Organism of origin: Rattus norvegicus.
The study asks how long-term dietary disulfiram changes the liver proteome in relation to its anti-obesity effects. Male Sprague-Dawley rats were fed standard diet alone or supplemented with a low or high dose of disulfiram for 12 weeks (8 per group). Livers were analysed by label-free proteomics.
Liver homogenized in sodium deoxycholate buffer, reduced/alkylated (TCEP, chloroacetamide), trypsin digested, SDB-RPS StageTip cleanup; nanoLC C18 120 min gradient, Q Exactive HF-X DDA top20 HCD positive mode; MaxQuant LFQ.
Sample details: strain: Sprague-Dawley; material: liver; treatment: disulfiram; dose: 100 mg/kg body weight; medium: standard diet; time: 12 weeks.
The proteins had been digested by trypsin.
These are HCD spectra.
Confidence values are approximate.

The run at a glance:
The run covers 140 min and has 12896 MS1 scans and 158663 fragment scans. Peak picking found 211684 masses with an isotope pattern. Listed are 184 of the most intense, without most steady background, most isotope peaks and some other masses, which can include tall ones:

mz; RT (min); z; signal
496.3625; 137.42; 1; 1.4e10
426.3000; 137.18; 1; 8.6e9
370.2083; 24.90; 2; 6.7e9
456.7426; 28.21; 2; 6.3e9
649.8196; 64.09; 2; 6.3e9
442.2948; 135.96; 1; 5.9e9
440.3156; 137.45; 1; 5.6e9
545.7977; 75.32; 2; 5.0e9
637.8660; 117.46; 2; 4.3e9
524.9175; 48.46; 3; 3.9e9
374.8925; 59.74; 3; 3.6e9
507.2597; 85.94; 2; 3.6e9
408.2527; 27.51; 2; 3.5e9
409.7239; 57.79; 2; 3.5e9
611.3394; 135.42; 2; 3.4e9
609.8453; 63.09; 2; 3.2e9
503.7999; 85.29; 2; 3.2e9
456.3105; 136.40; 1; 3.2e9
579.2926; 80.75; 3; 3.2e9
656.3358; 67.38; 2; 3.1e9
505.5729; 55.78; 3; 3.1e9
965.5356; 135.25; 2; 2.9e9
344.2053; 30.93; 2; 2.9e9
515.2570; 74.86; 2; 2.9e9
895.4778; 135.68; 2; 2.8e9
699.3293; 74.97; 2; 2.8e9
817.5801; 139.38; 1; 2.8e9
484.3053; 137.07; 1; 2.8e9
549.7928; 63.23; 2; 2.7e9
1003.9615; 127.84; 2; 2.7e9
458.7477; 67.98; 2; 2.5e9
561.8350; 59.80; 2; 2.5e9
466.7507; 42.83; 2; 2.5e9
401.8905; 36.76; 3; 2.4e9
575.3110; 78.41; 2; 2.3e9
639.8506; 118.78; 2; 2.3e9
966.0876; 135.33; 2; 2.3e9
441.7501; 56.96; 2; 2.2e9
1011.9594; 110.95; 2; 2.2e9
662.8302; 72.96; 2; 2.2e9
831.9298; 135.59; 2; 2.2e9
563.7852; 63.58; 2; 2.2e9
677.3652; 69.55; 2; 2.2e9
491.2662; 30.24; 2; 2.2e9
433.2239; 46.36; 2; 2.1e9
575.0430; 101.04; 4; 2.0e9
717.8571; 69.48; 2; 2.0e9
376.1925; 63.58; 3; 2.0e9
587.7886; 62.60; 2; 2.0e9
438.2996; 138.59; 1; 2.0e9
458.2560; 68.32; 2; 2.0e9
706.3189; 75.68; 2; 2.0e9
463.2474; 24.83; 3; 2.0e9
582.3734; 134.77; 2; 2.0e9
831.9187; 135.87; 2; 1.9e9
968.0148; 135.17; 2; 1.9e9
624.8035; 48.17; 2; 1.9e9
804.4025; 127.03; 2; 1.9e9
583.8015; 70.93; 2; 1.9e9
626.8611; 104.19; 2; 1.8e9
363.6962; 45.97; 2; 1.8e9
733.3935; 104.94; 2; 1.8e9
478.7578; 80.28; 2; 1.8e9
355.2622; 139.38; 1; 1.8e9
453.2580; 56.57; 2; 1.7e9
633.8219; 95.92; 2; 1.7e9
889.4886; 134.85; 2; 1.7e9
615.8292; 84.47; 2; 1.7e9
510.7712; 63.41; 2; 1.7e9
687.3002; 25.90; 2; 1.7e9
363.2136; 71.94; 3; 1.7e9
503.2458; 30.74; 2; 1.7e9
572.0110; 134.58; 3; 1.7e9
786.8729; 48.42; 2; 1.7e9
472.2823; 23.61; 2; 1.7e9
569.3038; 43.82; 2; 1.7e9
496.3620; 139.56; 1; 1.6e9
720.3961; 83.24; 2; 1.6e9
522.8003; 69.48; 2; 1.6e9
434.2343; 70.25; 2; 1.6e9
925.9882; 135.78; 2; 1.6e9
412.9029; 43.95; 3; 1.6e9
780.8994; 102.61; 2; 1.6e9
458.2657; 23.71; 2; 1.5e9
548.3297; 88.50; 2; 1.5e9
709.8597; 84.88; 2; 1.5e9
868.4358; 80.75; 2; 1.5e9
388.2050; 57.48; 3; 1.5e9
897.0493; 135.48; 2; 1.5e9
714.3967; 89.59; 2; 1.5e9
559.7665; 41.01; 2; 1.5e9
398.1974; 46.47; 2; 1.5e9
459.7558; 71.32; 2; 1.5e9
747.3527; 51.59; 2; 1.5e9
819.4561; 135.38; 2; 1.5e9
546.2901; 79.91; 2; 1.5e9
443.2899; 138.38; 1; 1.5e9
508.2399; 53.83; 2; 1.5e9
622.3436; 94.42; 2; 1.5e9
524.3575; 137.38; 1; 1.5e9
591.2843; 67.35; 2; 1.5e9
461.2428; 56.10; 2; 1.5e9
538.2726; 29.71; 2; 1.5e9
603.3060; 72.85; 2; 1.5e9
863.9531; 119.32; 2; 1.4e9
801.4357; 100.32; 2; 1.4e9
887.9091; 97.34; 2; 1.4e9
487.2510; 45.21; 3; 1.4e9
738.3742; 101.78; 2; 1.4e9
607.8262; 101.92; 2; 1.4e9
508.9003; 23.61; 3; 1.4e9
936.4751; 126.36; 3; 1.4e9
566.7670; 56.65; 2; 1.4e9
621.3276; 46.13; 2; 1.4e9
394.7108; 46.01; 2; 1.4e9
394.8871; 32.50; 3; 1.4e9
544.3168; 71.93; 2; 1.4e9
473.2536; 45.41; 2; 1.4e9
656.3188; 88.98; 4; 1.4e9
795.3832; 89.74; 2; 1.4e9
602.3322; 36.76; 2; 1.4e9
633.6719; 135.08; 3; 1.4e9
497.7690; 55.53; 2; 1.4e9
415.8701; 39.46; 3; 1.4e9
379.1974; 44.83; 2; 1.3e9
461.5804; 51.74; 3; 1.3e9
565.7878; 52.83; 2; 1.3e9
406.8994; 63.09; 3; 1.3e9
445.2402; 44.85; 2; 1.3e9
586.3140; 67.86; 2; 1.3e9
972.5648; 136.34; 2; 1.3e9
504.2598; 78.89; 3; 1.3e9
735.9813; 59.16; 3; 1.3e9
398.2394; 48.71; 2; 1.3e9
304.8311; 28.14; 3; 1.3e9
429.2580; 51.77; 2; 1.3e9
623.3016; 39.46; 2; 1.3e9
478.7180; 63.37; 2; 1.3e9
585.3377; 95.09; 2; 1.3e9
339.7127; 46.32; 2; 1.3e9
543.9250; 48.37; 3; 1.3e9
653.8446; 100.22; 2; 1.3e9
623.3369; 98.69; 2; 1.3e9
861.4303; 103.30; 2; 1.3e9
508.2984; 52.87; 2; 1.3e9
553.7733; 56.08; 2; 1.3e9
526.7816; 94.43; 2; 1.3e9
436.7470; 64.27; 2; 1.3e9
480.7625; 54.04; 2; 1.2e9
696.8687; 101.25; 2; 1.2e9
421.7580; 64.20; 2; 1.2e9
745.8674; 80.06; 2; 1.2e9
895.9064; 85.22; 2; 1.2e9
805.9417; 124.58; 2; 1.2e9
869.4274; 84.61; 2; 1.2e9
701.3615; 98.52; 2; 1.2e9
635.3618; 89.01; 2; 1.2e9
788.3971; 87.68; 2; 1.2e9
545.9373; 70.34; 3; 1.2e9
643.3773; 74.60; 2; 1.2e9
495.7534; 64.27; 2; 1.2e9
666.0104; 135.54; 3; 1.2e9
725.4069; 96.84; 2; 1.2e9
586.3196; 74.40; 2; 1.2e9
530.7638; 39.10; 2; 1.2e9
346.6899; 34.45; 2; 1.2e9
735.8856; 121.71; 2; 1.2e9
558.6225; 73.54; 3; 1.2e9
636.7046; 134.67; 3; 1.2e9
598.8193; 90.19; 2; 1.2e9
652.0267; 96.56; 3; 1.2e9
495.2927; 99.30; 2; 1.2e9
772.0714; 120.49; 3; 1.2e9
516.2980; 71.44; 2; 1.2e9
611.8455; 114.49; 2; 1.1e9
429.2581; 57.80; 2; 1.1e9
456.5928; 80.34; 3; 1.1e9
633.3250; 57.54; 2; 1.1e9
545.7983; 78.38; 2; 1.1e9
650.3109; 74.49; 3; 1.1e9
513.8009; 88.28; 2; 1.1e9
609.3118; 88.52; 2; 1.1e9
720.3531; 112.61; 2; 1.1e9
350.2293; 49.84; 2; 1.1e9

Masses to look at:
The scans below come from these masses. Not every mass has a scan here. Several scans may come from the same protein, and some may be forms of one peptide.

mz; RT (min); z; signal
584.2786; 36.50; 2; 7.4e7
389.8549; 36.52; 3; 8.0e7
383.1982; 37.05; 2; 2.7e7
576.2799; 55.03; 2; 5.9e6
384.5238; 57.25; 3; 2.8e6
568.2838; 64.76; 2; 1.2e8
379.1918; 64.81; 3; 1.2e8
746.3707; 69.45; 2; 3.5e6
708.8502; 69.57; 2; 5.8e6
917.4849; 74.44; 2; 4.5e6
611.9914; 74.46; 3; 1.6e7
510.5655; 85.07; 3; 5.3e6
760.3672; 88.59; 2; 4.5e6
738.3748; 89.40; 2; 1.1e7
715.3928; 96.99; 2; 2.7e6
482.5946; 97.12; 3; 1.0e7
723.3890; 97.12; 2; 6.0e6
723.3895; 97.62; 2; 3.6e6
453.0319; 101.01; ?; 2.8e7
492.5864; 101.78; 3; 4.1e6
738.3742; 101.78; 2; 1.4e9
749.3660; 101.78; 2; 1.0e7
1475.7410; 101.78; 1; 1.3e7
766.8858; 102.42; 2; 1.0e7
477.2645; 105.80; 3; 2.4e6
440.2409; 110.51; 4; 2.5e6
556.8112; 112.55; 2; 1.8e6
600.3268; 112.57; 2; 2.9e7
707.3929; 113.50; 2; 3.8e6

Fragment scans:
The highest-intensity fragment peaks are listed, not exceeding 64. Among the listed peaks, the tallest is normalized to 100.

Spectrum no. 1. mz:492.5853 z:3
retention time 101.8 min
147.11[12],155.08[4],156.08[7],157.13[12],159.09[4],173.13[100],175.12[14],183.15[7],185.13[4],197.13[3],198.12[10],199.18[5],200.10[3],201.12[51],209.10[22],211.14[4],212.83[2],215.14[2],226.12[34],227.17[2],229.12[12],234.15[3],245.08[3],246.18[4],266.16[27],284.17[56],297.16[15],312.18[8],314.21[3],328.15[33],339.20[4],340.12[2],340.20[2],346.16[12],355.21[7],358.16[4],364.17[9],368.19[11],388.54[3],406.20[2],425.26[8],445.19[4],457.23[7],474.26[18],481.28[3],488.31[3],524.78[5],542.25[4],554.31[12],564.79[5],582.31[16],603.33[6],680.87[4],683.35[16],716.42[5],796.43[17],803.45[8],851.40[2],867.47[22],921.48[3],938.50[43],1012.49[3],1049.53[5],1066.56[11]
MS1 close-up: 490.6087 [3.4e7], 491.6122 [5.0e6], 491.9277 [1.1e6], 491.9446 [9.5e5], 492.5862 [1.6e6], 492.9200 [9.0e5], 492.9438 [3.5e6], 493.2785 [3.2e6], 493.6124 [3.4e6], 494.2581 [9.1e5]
Identified fragments:
a2: 157.13
y1: 147.11
y7: 803.45
y5: 603.33
y6: 716.42
b5: 542.25
b2: 185.13
y2: 246.18
y4: 488.31
Potential peptides:
- ALENNMSLDEIVK (confidence 0.90)

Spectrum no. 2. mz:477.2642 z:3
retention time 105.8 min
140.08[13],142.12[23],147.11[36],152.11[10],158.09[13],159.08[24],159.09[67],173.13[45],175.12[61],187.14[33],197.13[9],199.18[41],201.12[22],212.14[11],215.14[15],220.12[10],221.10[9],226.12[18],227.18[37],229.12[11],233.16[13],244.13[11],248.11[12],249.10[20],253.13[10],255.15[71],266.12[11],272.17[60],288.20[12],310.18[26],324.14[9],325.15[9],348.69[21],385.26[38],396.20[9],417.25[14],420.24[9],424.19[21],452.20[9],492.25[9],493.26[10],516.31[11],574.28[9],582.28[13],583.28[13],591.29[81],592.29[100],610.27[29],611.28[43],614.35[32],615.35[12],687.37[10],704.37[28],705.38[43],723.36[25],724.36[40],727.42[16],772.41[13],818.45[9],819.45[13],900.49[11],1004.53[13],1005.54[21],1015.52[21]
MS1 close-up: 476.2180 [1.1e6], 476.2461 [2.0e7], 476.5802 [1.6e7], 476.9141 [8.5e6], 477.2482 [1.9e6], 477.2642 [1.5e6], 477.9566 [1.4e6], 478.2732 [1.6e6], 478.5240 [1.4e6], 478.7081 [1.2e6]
Identified fragments:
immonium W: 159.09
y1: 147.11
a2: 187.14
y2: 310.18
y7: 1015.52
b2: 215.14
y5: 772.41
y6: 900.49
b2-H2O: 197.13
Potential peptides:
- LTSIDKW[+15.9949]FLYK (confidence 0.70)

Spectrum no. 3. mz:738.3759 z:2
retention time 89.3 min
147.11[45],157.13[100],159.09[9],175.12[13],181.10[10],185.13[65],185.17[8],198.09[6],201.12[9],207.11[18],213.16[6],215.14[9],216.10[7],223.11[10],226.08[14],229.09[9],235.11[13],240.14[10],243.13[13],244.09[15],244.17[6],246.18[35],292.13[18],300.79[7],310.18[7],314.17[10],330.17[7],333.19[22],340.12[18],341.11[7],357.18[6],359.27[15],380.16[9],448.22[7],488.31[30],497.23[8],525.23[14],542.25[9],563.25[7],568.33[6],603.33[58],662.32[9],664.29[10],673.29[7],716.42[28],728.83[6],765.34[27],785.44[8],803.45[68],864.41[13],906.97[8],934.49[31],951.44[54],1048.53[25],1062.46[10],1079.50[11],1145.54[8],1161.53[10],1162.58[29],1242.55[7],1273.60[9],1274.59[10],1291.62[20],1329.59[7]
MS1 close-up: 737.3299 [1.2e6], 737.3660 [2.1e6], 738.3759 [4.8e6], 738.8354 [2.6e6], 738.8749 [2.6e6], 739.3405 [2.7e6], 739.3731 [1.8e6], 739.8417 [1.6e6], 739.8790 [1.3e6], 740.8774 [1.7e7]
Same neutral mass as scan 1, at another charge, but 12 min earlier. The peaks in common include scan 1's b2, b5, y1, y2, y4, y5, y6 and y7.
Identified fragments:
a2: 157.13
y7: 803.45
b2: 185.13
y5: 603.33
y1: 147.11
y2: 246.18
y8: 934.49
y4: 488.31
y10: 1162.58
y6: 716.42
y9: 1048.53
y11: 1291.62
EN internal: 244.09
y3: 359.27
EN-H2O internal: 226.08
b5-NH3: 525.23
LE internal: 243.13
y11-NH3: 1274.59
b3: 314.17
LE-CO internal: 215.14
y11-H2O: 1273.60
b5: 542.25
NN internal: 229.09
SL internal: 201.12
y7-H2O: 785.44
IV-CO internal: 185.17
y10-NH3: 1145.54
EN-CO internal: 216.10
b6: 673.29
LEN internal: 357.18
IV internal: 213.16
Potential peptides:
- ALENNMSLDEIVK (confidence 0.99)
Looks chimeric with: FSYQSVTTDDWK, charge 2, m/z 738.84; its peaks: b2 235.11, y2 333.19, y3 448.22, y4 563.25, y5 664.29, y6 765.34, y7 864.41, y8 951.44, y9 1079.50, y11 1329.59

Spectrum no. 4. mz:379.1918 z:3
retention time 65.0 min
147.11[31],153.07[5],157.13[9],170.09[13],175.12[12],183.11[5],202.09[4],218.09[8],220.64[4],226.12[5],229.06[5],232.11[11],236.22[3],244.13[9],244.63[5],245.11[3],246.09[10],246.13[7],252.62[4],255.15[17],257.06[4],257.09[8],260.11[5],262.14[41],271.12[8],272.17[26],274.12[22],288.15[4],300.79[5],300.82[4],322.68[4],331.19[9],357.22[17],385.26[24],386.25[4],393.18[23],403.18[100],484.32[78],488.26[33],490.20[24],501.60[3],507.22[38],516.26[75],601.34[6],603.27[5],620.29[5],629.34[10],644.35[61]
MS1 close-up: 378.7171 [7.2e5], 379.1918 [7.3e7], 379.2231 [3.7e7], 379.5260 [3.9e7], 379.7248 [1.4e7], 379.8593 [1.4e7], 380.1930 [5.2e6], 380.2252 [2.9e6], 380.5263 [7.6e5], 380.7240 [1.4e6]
Identified fragments:
b3: 403.18
b4: 516.26
y2: 262.14
y4: 507.22
a4: 488.26
y1: 147.11
y4-NH3: 490.20
y3: 393.18
NM internal: 246.09
b5: 629.34
y2-H2O: 244.13
NM-CO internal: 218.09
b2-NH3: 271.12
a5: 601.34
y5-NH3: 603.27
b3(2+): 202.09
b2: 288.15
y2-NH3: 245.11
Potential peptides:
- MRDILNMDK (confidence 0.99)

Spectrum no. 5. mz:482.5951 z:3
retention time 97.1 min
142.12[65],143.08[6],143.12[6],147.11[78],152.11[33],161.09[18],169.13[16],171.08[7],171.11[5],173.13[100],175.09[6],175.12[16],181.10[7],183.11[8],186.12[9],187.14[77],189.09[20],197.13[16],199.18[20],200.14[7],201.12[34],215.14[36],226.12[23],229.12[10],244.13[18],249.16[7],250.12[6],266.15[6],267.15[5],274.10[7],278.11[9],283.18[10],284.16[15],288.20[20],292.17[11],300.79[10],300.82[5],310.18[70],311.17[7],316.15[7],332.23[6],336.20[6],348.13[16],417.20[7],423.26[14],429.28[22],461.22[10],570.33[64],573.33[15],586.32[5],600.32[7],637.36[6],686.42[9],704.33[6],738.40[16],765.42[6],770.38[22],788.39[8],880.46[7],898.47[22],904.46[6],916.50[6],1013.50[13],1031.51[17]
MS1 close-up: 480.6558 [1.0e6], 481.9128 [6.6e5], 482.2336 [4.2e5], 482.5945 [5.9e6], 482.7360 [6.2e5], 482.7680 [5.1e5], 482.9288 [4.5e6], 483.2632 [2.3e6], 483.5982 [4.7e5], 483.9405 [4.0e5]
Identified fragments:
y1: 147.11
a2: 187.14
y2: 310.18
y4: 570.33
b2: 215.14
y7: 1031.51
b2-H2O: 197.13
b3-H2O: 284.16
y3: 423.26
y7-H2O: 1013.50
y2-H2O: 292.17
y5: 788.39
SID internal: 316.15
TSID internal: 417.20
y6: 916.50
Potential peptides:
- LTSIDKW[+31.9898]FLYK (confidence 0.90)

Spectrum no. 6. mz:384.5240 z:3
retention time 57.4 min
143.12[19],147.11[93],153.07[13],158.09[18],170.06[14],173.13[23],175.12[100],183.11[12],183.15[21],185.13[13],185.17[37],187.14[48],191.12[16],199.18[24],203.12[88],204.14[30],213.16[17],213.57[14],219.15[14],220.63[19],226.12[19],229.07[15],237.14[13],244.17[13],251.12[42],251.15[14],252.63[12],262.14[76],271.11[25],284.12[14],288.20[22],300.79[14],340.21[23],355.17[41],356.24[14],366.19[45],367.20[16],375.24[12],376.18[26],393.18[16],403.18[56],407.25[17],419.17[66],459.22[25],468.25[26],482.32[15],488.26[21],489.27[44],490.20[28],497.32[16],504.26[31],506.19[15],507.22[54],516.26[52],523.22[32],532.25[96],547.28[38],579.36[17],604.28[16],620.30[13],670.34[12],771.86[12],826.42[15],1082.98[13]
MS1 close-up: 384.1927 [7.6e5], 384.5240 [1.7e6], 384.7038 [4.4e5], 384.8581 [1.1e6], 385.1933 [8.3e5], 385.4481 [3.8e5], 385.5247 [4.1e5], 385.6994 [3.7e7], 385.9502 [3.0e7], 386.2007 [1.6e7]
Compared with scan 4, this peptide measures about 16.00 Da heavier. The peaks in common include scan 4's y1, y2, y3 and y4. Moved by the same mass: that scan's b3 to 419.17, b4 to 532.25.
Identified fragments:
b4: 532.25
y1: 147.11
y2: 262.14
b3: 419.17
y4: 507.22
b3-CH4SO: 355.17
a4: 504.26
y4-NH3: 490.20
y6(2+): 367.20
y3: 393.18
y5: 620.30
Potential peptides:
- M[+15.9949]RDILNMDK (confidence 0.98)

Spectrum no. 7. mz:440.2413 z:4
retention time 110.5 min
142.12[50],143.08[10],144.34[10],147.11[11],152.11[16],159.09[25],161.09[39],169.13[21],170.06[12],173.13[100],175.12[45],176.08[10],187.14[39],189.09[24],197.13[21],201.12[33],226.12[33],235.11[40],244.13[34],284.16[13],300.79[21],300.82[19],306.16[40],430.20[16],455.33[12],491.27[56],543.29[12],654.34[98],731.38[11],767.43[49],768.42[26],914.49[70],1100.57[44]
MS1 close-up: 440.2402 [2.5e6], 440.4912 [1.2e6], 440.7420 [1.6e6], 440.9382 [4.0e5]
Identified fragments:
SI-CO internal: 173.13
y4: 654.34
y6: 914.49
y3: 491.27
y5: 767.43
y1: 175.12
y7: 1100.57
y2: 306.16
a2: 187.14
TS-CO internal: 161.09
DK internal: 244.13
SI internal: 201.12
immonium W: 159.09
TS internal: 189.09
b2-H2O: 197.13
b3-H2O: 284.16
IDKW internal: 543.29
Potential peptides:
- LTSIDKWFLYK[+57.0215]MR (confidence 0.75)

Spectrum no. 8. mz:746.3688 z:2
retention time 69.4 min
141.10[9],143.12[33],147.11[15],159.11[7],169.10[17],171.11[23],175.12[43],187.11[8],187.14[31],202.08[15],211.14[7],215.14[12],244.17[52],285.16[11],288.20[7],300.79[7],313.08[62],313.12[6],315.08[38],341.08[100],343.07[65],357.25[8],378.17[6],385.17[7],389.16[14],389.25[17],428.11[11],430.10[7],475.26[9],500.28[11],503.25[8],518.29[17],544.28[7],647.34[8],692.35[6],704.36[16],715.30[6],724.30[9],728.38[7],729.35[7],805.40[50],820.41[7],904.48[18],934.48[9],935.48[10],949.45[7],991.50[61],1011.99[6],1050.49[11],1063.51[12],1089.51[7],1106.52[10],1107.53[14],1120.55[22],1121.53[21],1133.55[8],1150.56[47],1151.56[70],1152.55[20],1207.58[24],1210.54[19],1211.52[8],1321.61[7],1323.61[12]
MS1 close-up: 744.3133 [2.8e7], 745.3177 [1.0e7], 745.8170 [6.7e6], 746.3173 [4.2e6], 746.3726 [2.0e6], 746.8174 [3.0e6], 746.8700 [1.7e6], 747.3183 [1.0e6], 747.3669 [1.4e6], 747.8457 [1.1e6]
Identified fragments:
y8: 991.50
y6: 805.40
y1: 175.12
a2: 143.12
y10: 1207.58
b2: 171.11
y9: 1120.55
y7: 904.48
y3: 389.25
y4: 518.29
y5: 704.36
b3: 285.16
y4-H2O: 500.28
y11: 1321.61
y2: 288.20
Potential peptides:
- GLNSESVTE[+57.0215]ETLR (confidence 0.75)

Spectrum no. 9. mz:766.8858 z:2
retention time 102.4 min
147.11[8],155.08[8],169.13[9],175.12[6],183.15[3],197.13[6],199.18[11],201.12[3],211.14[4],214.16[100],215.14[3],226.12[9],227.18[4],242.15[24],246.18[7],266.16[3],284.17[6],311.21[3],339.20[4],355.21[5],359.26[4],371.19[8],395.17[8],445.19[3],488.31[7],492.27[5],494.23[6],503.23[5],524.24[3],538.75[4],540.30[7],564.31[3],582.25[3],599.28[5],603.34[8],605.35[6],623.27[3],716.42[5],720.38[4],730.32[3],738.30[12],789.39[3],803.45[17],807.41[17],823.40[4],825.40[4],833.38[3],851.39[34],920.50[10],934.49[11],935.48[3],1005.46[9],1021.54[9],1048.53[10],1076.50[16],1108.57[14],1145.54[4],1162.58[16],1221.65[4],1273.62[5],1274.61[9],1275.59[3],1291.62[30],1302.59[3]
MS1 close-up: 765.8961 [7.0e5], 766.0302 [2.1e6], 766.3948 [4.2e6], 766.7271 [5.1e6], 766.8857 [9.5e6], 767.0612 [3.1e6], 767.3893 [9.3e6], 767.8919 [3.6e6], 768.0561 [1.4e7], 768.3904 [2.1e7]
Against scan 3, the neutral mass is about 57.02 Da heavier. Recurring here: scan 3's y4, y5, y6, y7, y8, y9, y10 and y11. Moved by the same mass: scan 3's b2 to 242.15, b3 to 371.19, b5 to 599.28, b6 to 730.32.
Identified fragments:
a2: 214.16
y11: 1291.62
b2: 242.15
y7: 803.45
y10: 1162.58
y8: 934.49
y9: 1048.53
y11-NH3: 1274.61
y5: 603.34
y1: 147.11
b3: 371.19
y2: 246.18
y4: 488.31
y6: 716.42
y11-H2O: 1273.62
b5: 599.28
y10-NH3: 1145.54
y3: 359.26
SL internal: 201.12
b6: 730.32
b5-NH3: 582.25
SLDE internal: 445.19
Potential peptides:
- [+57.0215]-ALENNMSLDEIVK (confidence 0.65)

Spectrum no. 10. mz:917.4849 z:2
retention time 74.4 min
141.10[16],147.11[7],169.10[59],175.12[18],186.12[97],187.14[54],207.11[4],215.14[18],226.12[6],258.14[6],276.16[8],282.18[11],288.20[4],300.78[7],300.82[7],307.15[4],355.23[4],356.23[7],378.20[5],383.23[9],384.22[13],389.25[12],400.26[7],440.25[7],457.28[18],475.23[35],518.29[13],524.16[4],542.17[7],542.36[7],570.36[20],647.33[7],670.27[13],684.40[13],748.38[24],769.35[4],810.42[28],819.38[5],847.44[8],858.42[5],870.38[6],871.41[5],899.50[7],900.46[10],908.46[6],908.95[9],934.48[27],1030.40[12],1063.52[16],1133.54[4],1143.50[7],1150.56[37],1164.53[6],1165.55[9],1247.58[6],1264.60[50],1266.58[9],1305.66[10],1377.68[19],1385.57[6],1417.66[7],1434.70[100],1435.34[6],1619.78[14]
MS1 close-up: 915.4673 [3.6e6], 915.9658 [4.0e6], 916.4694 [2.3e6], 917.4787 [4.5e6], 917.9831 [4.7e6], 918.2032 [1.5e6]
Identified fragments:
y13: 1434.70
a2: 187.14
y11: 1264.60
y10: 1150.56
y14(2+): 810.42
y8: 934.48
y6: 748.38
b5: 570.36
y12: 1377.68
b2: 215.14
y1: 175.12
b4: 457.28
y9: 1063.52
b6: 684.40
y4: 518.29
y3: 389.25
b3-NH3: 383.23
p-NH3(2+): 908.95
y7: 847.44
LK[+57.0215]G internal: 356.23
y5: 647.33
b4-NH3: 440.25
y13-NH3: 1417.66
a5: 542.36
b3: 400.26
y11-NH3: 1247.58
p-H2O(2+): 908.46
y2: 288.20
y10-NH3: 1133.54
Potential peptides:
- TLK[+57.0215]GLNSESVTEETLR (confidence 0.90)

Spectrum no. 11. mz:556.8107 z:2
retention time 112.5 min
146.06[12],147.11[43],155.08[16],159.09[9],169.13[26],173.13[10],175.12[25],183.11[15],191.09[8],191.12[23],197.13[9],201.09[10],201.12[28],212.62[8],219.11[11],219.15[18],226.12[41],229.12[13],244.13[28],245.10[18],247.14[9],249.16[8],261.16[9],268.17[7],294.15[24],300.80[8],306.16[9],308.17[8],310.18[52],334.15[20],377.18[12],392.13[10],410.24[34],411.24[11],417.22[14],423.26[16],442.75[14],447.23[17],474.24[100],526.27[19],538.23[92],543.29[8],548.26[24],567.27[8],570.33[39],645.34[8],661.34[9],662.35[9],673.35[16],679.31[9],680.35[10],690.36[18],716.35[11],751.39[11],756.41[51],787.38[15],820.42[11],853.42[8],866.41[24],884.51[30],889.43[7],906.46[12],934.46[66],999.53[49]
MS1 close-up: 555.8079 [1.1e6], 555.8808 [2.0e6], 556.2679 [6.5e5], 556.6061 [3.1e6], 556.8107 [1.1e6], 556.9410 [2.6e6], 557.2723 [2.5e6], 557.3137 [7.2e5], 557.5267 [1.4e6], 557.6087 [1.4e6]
Against scan 5, the neutral mass is about 333.16 Da lighter. The peaks in common include that scan's y1, y2, y3 and y4.
Identified fragments:
y2: 310.18
y5: 756.41
y7: 999.53
y1: 147.11
y4: 570.33
y6: 884.51
a2: 201.12
b5: 690.36
WFL internal: 447.23
y3: 423.26
y6(2+): 442.75
b2: 229.12
immonium W: 159.09
b4: 543.29
Potential peptides:
- IDKWFLYK (confidence 0.99)

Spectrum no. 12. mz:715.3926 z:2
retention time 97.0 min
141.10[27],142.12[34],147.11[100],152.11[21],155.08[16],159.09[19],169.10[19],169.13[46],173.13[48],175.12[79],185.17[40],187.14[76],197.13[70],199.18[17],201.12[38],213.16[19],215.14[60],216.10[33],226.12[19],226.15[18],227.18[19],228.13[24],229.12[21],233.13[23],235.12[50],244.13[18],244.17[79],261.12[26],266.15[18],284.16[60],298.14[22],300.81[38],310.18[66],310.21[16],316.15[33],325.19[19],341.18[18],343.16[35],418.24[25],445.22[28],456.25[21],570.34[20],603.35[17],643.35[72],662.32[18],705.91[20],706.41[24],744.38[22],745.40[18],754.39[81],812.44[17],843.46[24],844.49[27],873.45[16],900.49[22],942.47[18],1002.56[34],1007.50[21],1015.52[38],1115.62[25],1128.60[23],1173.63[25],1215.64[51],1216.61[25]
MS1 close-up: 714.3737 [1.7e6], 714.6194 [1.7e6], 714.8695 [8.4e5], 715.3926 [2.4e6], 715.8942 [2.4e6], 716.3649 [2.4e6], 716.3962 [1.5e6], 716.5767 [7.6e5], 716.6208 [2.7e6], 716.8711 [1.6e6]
Compared with scan 5, the neutral mass is about 15.99 Da lighter. The peaks in common include that scan's b2, y1, y2 and y4. Moved by the same mass: scan 5's y7 to 1015.52.
Identified fragments:
y1: 147.11
a2: 187.14
b2-H2O: 197.13
y2: 310.18
b2: 215.14
b3-H2O: 284.16
y9: 1215.64
y7: 1015.52
SID internal: 316.15
y8: 1128.60
y6: 900.49
SID-H2O internal: 298.14
b8: 1007.50
y4: 570.34
immonium W: 159.09
Potential peptides:
- LTSIDKW[+15.9949]FLYK (confidence 0.50)

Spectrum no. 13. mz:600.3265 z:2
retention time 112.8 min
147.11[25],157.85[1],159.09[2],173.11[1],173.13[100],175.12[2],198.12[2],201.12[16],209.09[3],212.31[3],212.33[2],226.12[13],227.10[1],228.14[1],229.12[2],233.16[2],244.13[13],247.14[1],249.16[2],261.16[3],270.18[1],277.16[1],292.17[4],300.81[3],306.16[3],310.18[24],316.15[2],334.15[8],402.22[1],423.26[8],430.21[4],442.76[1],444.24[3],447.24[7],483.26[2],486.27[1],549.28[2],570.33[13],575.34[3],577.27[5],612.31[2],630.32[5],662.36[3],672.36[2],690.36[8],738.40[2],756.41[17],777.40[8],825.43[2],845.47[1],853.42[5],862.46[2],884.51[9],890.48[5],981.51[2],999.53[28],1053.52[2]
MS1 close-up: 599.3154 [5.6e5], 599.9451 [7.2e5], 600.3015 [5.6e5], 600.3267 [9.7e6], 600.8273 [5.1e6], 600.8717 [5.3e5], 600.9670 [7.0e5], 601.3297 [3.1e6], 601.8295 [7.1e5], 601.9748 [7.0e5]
Against scan 11, this peptide measures about 87.03 Da heavier. The two peak together, so the shorter may have broken off the longer in the ion source. The peaks in common include scan 11's y1, y2, y3, y4, y5, y6 and y7. Moved by the same mass: scan 11's b2 to 316.15 (b3 here), b4 to 630.32 (b5 here), b5 to 777.40 (b6 here).
Identified fragments:
a2: 173.13
y7: 999.53
y1: 147.11
y2: 310.18
y5: 756.41
b2: 201.12
y4: 570.33
DK internal: 244.13
y6: 884.51
WF internal: 334.15
y3: 423.26
b6: 777.40
WFL internal: 447.24
b7: 890.48
b5: 630.32
DKWF internal: 577.27
DKW internal: 430.21
y2-H2O: 292.17
b4: 444.24
KWFL internal: 575.34
FL internal: 261.16
WF-CO internal: 306.16
immonium W: 159.09
ID internal: 229.12
b3: 316.15
FL-CO internal: 233.16
Potential peptides:
- SIDKWFLYK (confidence 0.99)

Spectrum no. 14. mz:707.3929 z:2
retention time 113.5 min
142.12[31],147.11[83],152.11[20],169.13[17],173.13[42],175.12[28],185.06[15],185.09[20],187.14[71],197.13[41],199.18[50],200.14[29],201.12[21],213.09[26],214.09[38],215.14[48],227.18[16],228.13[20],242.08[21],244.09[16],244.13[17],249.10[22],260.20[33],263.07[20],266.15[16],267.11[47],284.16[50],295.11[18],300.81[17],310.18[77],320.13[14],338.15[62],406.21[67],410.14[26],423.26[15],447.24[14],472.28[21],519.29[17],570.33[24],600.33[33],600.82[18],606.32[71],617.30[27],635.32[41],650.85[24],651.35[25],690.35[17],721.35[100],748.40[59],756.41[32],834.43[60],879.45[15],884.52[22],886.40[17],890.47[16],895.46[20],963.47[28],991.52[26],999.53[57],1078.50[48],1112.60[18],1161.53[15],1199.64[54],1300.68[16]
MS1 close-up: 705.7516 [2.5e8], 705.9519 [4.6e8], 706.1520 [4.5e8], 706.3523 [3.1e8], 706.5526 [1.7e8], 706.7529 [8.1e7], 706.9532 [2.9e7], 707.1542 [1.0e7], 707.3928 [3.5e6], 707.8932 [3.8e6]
Relative to scan 5, this peptide measures about 31.99 Da lighter. Recurring here: that scan's b2, y1, y2, y3 and y4. Moved by the same mass: that scan's y5 to 756.41, y7 to 999.53.
Identified fragments:
y1: 147.11
y2: 310.18
a2: 187.14
y7: 999.53
y9: 1199.64
b3-H2O: 284.16
b2: 215.14
b2-H2O: 197.13
y9(2+): 600.33
y5: 756.41
b8: 991.52
y10(2+)+i: 651.35
y4: 570.33
y10(2+): 650.85
y8: 1112.60
y10: 1300.68
y3: 423.26
WFL internal: 447.24
Potential peptides:
- LTSIDKWFLYK (confidence 0.99)

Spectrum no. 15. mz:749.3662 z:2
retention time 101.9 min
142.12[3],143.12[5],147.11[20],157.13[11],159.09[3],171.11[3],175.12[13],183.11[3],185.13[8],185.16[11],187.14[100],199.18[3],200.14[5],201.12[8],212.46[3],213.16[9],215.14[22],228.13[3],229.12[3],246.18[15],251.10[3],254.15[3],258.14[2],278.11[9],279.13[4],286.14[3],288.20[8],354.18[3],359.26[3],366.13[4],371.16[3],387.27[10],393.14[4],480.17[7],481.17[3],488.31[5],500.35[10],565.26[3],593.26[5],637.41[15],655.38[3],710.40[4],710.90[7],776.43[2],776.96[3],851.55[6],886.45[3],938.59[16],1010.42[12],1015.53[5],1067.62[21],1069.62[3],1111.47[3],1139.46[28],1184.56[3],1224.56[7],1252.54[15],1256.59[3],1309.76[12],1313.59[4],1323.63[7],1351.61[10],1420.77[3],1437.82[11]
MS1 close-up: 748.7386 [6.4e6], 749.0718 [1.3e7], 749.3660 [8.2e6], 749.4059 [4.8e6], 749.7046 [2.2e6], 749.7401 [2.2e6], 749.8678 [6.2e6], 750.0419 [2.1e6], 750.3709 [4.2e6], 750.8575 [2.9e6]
Against scan 3, this peptide measures about 21.98 Da heavier. The peaks in common include scan 3's b2, y1, y2, y3 and y4. Moved by the same mass: that scan's y10 to 1184.56, y11 to 1313.59.
Identified fragments:
b10: 1139.46
y1: 147.11
b11: 1252.54
y2: 246.18
b9: 1010.42
a2: 157.13
b12: 1351.61
b2: 185.13
y4: 488.31
y11: 1313.59
a10: 1111.47
y10: 1184.56
y3: 359.26
Potential peptides:
- ALENNMSLDEIVK + a sodium ion in place of a proton (+21.982 Da) (site open) (confidence 0.90)

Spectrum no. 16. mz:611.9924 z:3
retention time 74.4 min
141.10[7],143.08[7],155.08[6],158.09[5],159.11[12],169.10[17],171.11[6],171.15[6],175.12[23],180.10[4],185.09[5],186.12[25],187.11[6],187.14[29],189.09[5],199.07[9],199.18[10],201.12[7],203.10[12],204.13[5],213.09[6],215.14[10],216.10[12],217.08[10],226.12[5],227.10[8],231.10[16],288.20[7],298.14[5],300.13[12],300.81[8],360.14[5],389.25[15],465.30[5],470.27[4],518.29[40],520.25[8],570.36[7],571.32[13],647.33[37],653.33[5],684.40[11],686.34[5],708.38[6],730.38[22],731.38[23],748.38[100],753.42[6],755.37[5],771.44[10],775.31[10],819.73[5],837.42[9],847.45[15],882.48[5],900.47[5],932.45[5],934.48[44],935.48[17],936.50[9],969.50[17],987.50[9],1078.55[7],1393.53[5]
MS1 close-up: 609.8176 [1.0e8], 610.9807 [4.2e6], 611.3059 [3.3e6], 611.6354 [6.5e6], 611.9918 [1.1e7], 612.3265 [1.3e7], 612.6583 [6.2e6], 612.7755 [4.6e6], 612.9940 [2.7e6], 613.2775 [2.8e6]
Same neutral mass as scan 10, at another charge and at about the same time. Shared peaks include scan 10's y1, y2, y3, y4, y5, y6, y7 and y8.
Identified fragments:
y6: 748.38
y8: 934.48
y4: 518.29
y5: 647.33
a2: 187.14
y3-H2O(2+): 186.12
y1: 175.12
y6-H2O: 730.38
SV-H2O internal: 169.10
b9-H2O: 969.50
TE internal: 231.10
y3: 389.25
y7: 847.45
SV-CO internal: 159.11
TE-CO internal: 203.10
b6: 684.40
b7: 771.44
SE internal: 217.08
b2: 215.14
b9: 987.50
SE-H2O internal: 199.07
b5: 570.36
VT internal: 201.12
y2: 288.20
b7-H2O: 753.42
TE-H2O internal: 213.09
SV internal: 187.11
GL internal: 171.11
TEE internal: 360.14
b8: 900.47
SE-CO internal: 189.09
y1-NH3: 158.09
b8-H2O: 882.48
K[+57.0215]GLN internal: 470.27
Potential peptides:
- TLK[+57.0215]GLNSESVTEETLR (confidence 0.65)

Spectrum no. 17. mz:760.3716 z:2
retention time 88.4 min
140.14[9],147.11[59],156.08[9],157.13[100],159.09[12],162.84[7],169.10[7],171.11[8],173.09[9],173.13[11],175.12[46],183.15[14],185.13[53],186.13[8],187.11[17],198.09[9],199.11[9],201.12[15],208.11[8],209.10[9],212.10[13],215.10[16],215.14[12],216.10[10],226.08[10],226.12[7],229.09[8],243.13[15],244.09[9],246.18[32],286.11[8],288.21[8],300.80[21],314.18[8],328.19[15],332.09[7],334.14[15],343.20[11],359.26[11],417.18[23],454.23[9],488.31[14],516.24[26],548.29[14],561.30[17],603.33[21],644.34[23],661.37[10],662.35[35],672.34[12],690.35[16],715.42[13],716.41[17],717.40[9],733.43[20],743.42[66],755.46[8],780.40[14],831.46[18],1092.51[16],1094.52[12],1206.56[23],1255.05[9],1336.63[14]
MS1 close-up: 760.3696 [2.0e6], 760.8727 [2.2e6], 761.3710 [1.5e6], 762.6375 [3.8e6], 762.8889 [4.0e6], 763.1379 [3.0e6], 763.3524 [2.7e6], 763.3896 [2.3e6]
Relative to scan 3, the neutral mass is about 43.99 Da heavier. The peaks in common include scan 3's b2, b3, y1, y2, y3, y4, y5 and y6. Moved by the same mass: that scan's y9 to 1092.51, y10 to 1206.56.
Identified fragments:
a2: 157.13
y1: 147.11
b2: 185.13
y2: 246.18
y10: 1206.56
y5: 603.33
y7: 831.46
y6: 716.41
y9: 1092.51
y4: 488.31
y3: 359.26
b3: 314.18
Potential peptides:
- ALENNM[+15.9949]S[+27.9949]LDEIVK (confidence 0.90)

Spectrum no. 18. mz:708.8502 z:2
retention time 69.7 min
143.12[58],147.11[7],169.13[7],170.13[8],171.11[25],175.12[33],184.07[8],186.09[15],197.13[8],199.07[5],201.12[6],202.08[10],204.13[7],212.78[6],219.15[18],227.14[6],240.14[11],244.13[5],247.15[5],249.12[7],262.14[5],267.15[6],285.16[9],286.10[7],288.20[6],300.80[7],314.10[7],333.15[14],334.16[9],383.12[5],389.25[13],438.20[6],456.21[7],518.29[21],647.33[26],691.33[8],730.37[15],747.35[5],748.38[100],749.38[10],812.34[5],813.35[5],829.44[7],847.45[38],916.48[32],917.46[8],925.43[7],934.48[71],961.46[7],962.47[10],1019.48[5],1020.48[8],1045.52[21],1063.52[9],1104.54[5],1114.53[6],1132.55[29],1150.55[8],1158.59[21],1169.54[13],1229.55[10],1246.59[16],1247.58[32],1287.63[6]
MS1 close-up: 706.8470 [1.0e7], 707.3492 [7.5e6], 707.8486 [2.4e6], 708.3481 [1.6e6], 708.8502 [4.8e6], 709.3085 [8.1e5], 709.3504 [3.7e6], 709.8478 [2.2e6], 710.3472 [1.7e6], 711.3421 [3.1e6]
Identified fragments:
y6: 748.38
y8: 934.48
a2: 143.12
y7: 847.45
y1: 175.12
y8-H2O: 916.48
y10: 1132.55
y5: 647.33
b2: 171.11
y9-H2O: 1045.52
y4: 518.29
y11: 1246.59
y6-H2O: 730.37
y3: 389.25
y9: 1063.52
b3: 285.16
NS[-18.0106] internal: 184.07
y8-NH3: 917.46
S[-18.0106]ES internal: 286.10
y7-H2O: 829.44
b3-H2O: 267.15
y10-H2O: 1114.53
VT internal: 201.12
y2: 288.20
S[-18.0106]E internal: 199.07
Potential peptides:
- GLNS[-18.0106]ESVTEETLR (confidence 0.45)
- GLNSE[-18.0106]SVTEETLR (confidence 0.40)

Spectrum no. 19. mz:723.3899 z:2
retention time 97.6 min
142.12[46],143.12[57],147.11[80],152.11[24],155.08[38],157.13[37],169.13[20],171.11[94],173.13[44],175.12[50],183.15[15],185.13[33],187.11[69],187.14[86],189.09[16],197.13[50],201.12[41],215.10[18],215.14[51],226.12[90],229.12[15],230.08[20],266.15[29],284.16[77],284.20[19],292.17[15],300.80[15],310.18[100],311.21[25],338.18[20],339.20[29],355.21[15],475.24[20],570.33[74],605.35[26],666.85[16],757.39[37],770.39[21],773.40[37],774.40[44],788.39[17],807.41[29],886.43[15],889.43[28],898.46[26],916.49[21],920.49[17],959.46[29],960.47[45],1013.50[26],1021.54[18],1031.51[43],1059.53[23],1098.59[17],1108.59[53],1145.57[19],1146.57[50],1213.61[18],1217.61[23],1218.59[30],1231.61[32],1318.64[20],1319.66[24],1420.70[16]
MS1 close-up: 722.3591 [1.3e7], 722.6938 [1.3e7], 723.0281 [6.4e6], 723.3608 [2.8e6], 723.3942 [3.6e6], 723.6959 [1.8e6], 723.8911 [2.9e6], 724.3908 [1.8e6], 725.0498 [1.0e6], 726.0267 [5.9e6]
Same neutral mass as scan 5, at another charge. Recurring here: that scan's b2, y1, y2, y4, y5, y6 and y7.
Identified fragments:
y2: 310.18
a2: 187.14
y1: 147.11
b3-H2O: 284.16
y4: 570.33
b2: 215.14
b2-H2O: 197.13
y7: 1031.51
y7-H2O: 1013.50
y6: 916.49
y9-H2O: 1213.61
y5: 788.39
y10(2+): 666.85
y2-H2O: 292.17
Potential peptides:
- LTSIDKW[+31.9898]FLYK (confidence 0.90)

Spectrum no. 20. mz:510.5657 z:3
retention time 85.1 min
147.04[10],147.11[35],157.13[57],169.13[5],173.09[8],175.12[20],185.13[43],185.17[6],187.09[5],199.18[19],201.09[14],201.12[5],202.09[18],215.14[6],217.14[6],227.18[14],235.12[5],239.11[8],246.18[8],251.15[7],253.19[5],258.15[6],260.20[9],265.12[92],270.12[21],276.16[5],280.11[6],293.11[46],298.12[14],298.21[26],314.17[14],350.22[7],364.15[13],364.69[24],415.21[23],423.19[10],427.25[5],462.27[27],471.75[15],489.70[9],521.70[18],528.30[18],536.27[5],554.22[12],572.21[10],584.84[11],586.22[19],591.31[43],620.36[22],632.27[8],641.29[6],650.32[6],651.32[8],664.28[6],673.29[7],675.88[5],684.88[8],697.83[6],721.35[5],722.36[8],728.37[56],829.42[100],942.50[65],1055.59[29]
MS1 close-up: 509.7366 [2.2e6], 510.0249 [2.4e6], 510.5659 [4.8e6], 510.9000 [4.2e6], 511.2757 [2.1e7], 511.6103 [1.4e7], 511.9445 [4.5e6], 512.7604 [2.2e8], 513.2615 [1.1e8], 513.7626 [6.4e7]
Identified fragments:
a2: 157.13
b2: 185.13
y1: 147.11
b3: 314.17
y2: 246.18
y11(2+): 673.29
y5: 641.29
y11-H2O(2+): 664.28
Potential peptides:
- ALENNM[+15.9949]SLDEIVK with a calcium ion in place of two protons (+37.947 Da); the site is not settled (confidence 0.35)

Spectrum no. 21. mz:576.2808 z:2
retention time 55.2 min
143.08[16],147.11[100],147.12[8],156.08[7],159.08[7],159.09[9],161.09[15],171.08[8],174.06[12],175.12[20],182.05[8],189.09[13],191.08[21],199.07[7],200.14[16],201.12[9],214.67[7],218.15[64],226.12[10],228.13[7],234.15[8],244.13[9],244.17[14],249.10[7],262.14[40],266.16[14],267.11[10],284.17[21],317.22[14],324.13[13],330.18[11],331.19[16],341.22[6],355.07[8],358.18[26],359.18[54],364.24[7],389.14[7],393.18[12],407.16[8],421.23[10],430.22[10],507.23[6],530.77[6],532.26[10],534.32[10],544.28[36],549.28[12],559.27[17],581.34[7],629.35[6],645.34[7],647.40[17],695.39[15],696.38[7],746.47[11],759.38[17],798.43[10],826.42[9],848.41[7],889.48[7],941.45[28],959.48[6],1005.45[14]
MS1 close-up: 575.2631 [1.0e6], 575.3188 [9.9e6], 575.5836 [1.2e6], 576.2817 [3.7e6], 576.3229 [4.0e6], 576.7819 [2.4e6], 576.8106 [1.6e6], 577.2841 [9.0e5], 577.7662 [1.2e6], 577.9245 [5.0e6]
The same neutral mass as scan 6, at another charge, but 2 min earlier. The peaks in common include scan 6's b4, y1, y2, y3 and y4.
Identified fragments:
y1: 147.11
LNM internal: 359.18
y2: 262.14
b8-CH4SO: 941.45
b6: 759.38
b6-CH4SO: 695.39
b8: 1005.45
y3: 393.18
b4: 532.26
b7-CH4SO: 826.42
y2-H2O: 244.13
b5-CH4SO: 581.34
b5: 645.34
y7: 848.41
y4: 507.23
ILN internal: 341.22
Potential peptides:
- M[+15.9949]RDILNMDK (confidence 0.99)

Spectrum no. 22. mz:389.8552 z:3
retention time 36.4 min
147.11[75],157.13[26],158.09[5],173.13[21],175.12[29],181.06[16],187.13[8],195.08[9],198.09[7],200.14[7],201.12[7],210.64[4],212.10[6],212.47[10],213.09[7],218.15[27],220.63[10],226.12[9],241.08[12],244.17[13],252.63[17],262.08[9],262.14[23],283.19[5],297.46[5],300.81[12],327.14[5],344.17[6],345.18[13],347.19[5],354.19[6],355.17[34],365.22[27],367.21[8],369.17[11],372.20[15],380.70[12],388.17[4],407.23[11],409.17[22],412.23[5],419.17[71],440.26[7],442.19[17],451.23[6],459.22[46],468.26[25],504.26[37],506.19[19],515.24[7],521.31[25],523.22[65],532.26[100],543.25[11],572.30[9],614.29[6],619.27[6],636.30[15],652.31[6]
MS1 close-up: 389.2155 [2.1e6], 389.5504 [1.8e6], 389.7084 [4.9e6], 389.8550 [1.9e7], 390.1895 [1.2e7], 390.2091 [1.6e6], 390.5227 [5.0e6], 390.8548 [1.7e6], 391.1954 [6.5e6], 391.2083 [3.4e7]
Relative to scan 6, the neutral mass is about 15.99 Da heavier. The peaks in common include scan 6's b3, b4, y1 and y2. Moved by the same mass: that scan's y3 to 409.17, y4 to 523.22, y5 to 636.30.
Identified fragments:
b4: 532.26
y1: 147.11
b3: 419.17
y4: 523.22
y4-CH4SO: 459.22
a4: 504.26
b3-CH4SO: 355.17
b4-CH4SO: 468.26
y2: 262.14
y3: 409.17
y4-NH3: 506.19
y5: 636.30
y3-CH4SO: 345.18
y5-CH4SO: 572.30
y5-NH3: 619.27
Potential peptides:
- M[+15.9949]RDILNM[+15.9949]DK (confidence 0.99)

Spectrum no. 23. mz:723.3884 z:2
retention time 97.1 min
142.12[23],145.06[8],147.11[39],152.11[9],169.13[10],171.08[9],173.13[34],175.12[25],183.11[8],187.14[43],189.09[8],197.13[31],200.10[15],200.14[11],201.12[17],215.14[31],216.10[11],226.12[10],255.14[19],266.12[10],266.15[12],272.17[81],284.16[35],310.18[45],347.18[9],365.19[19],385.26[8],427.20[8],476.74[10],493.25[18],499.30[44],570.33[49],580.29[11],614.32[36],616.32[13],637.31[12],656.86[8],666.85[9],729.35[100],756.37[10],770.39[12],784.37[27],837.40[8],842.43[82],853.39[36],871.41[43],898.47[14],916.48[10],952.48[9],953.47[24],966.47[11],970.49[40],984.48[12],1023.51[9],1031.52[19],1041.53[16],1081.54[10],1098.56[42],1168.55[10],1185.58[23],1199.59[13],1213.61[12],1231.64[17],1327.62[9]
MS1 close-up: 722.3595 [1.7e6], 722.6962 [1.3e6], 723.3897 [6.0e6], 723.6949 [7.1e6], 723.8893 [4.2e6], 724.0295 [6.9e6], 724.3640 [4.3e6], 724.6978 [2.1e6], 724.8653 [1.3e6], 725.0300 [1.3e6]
The same neutral mass as scan 5, at another charge and at about the same time. The peaks in common include that scan's b2, y1, y2, y4 and y7.
Identified fragments:
y4: 570.33
y2: 310.18
a2: 187.14
y1: 147.11
b3-H2O: 284.16
b2-H2O: 197.13
b2: 215.14
y7: 1031.52
y9: 1231.64
y9(2+): 616.32
b8: 1023.51
y10(2+): 666.85
Potential peptides:
- LTSIDKW[+31.9898]FLYK (confidence 0.90)

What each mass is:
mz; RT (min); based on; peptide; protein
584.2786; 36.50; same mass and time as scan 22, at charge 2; M[+15.9949]RDILNM[+15.9949]DK; Cps1
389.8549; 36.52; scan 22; M[+15.9949]RDILNM[+15.9949]DK; Cps1
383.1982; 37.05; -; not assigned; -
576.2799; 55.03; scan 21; M[+15.9949]RDILNMDK; Cps1
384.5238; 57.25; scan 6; M[+15.9949]RDILNMDK; Cps1
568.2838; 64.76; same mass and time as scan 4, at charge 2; MRDILNMDK; Cps1
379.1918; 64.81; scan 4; MRDILNMDK; Cps1
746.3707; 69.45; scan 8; GLNSESVTE[+57.0215]ETLR (uncertain); Cps1, if the peptide is right
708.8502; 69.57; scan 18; GLNS[-18.0106]ESVTEETLR (site uncertain); Cps1
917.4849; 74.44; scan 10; TLK[+57.0215]GLNSESVTEETLR; Cps1
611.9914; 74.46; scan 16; TLK[+57.0215]GLNSESVTEETLR (uncertain); Cps1, if the peptide is right
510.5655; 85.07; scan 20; ALENNM[+15.9949]SLDEIVK with a calcium ion in place of two protons (+37.947 Da) (unlocalised) (only a guess); Cps1, if the peptide is right
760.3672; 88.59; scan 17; ALENNM[+15.9949]S[+27.9949]LDEIVK; Cps1
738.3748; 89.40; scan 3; ALENNMSLDEIVK; Cps1
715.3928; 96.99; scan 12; LTSIDKW[+15.9949]FLYK (uncertain); Cps1, if the peptide is right
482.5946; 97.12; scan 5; LTSIDKW[+31.9898]FLYK; Cps1
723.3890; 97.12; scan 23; LTSIDKW[+31.9898]FLYK; Cps1
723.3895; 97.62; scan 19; LTSIDKW[+31.9898]FLYK; Cps1
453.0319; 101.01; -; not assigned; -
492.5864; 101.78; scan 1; ALENNMSLDEIVK; Cps1
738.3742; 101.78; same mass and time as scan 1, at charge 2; ALENNMSLDEIVK; Cps1
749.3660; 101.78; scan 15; ALENNMSLDEIVK with a sodium ion in place of a proton (+21.982 Da) (unlocalised); Cps1
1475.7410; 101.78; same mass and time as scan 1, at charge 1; ALENNMSLDEIVK; Cps1
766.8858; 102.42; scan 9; [+57.0215]-ALENNMSLDEIVK (uncertain); Cps1, if the peptide is right
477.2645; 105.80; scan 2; LTSIDKW[+15.9949]FLYK (uncertain); Cps1, if the peptide is right
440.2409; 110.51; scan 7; LTSIDKWFLYK[+57.0215]MR (uncertain); Cps1, if the peptide is right
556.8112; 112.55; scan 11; IDKWFLYK; Cps1
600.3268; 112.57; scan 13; SIDKWFLYK; Cps1
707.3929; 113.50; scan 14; LTSIDKWFLYK; Cps1

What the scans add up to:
- Scans 1, 3, 4, 5, 6, 10, 11, 13, 14, 15, 17, 18, 19, 21, 22 and 23: 7 peptides of Carbamoyl-phosphate synthase [ammonia], mitochondrial (Cps1, P07756). These scans cover residues 857-905 of its 1500 residues. Scans 2, 7, 8, 9, 12, 16 and 20 may belong here too.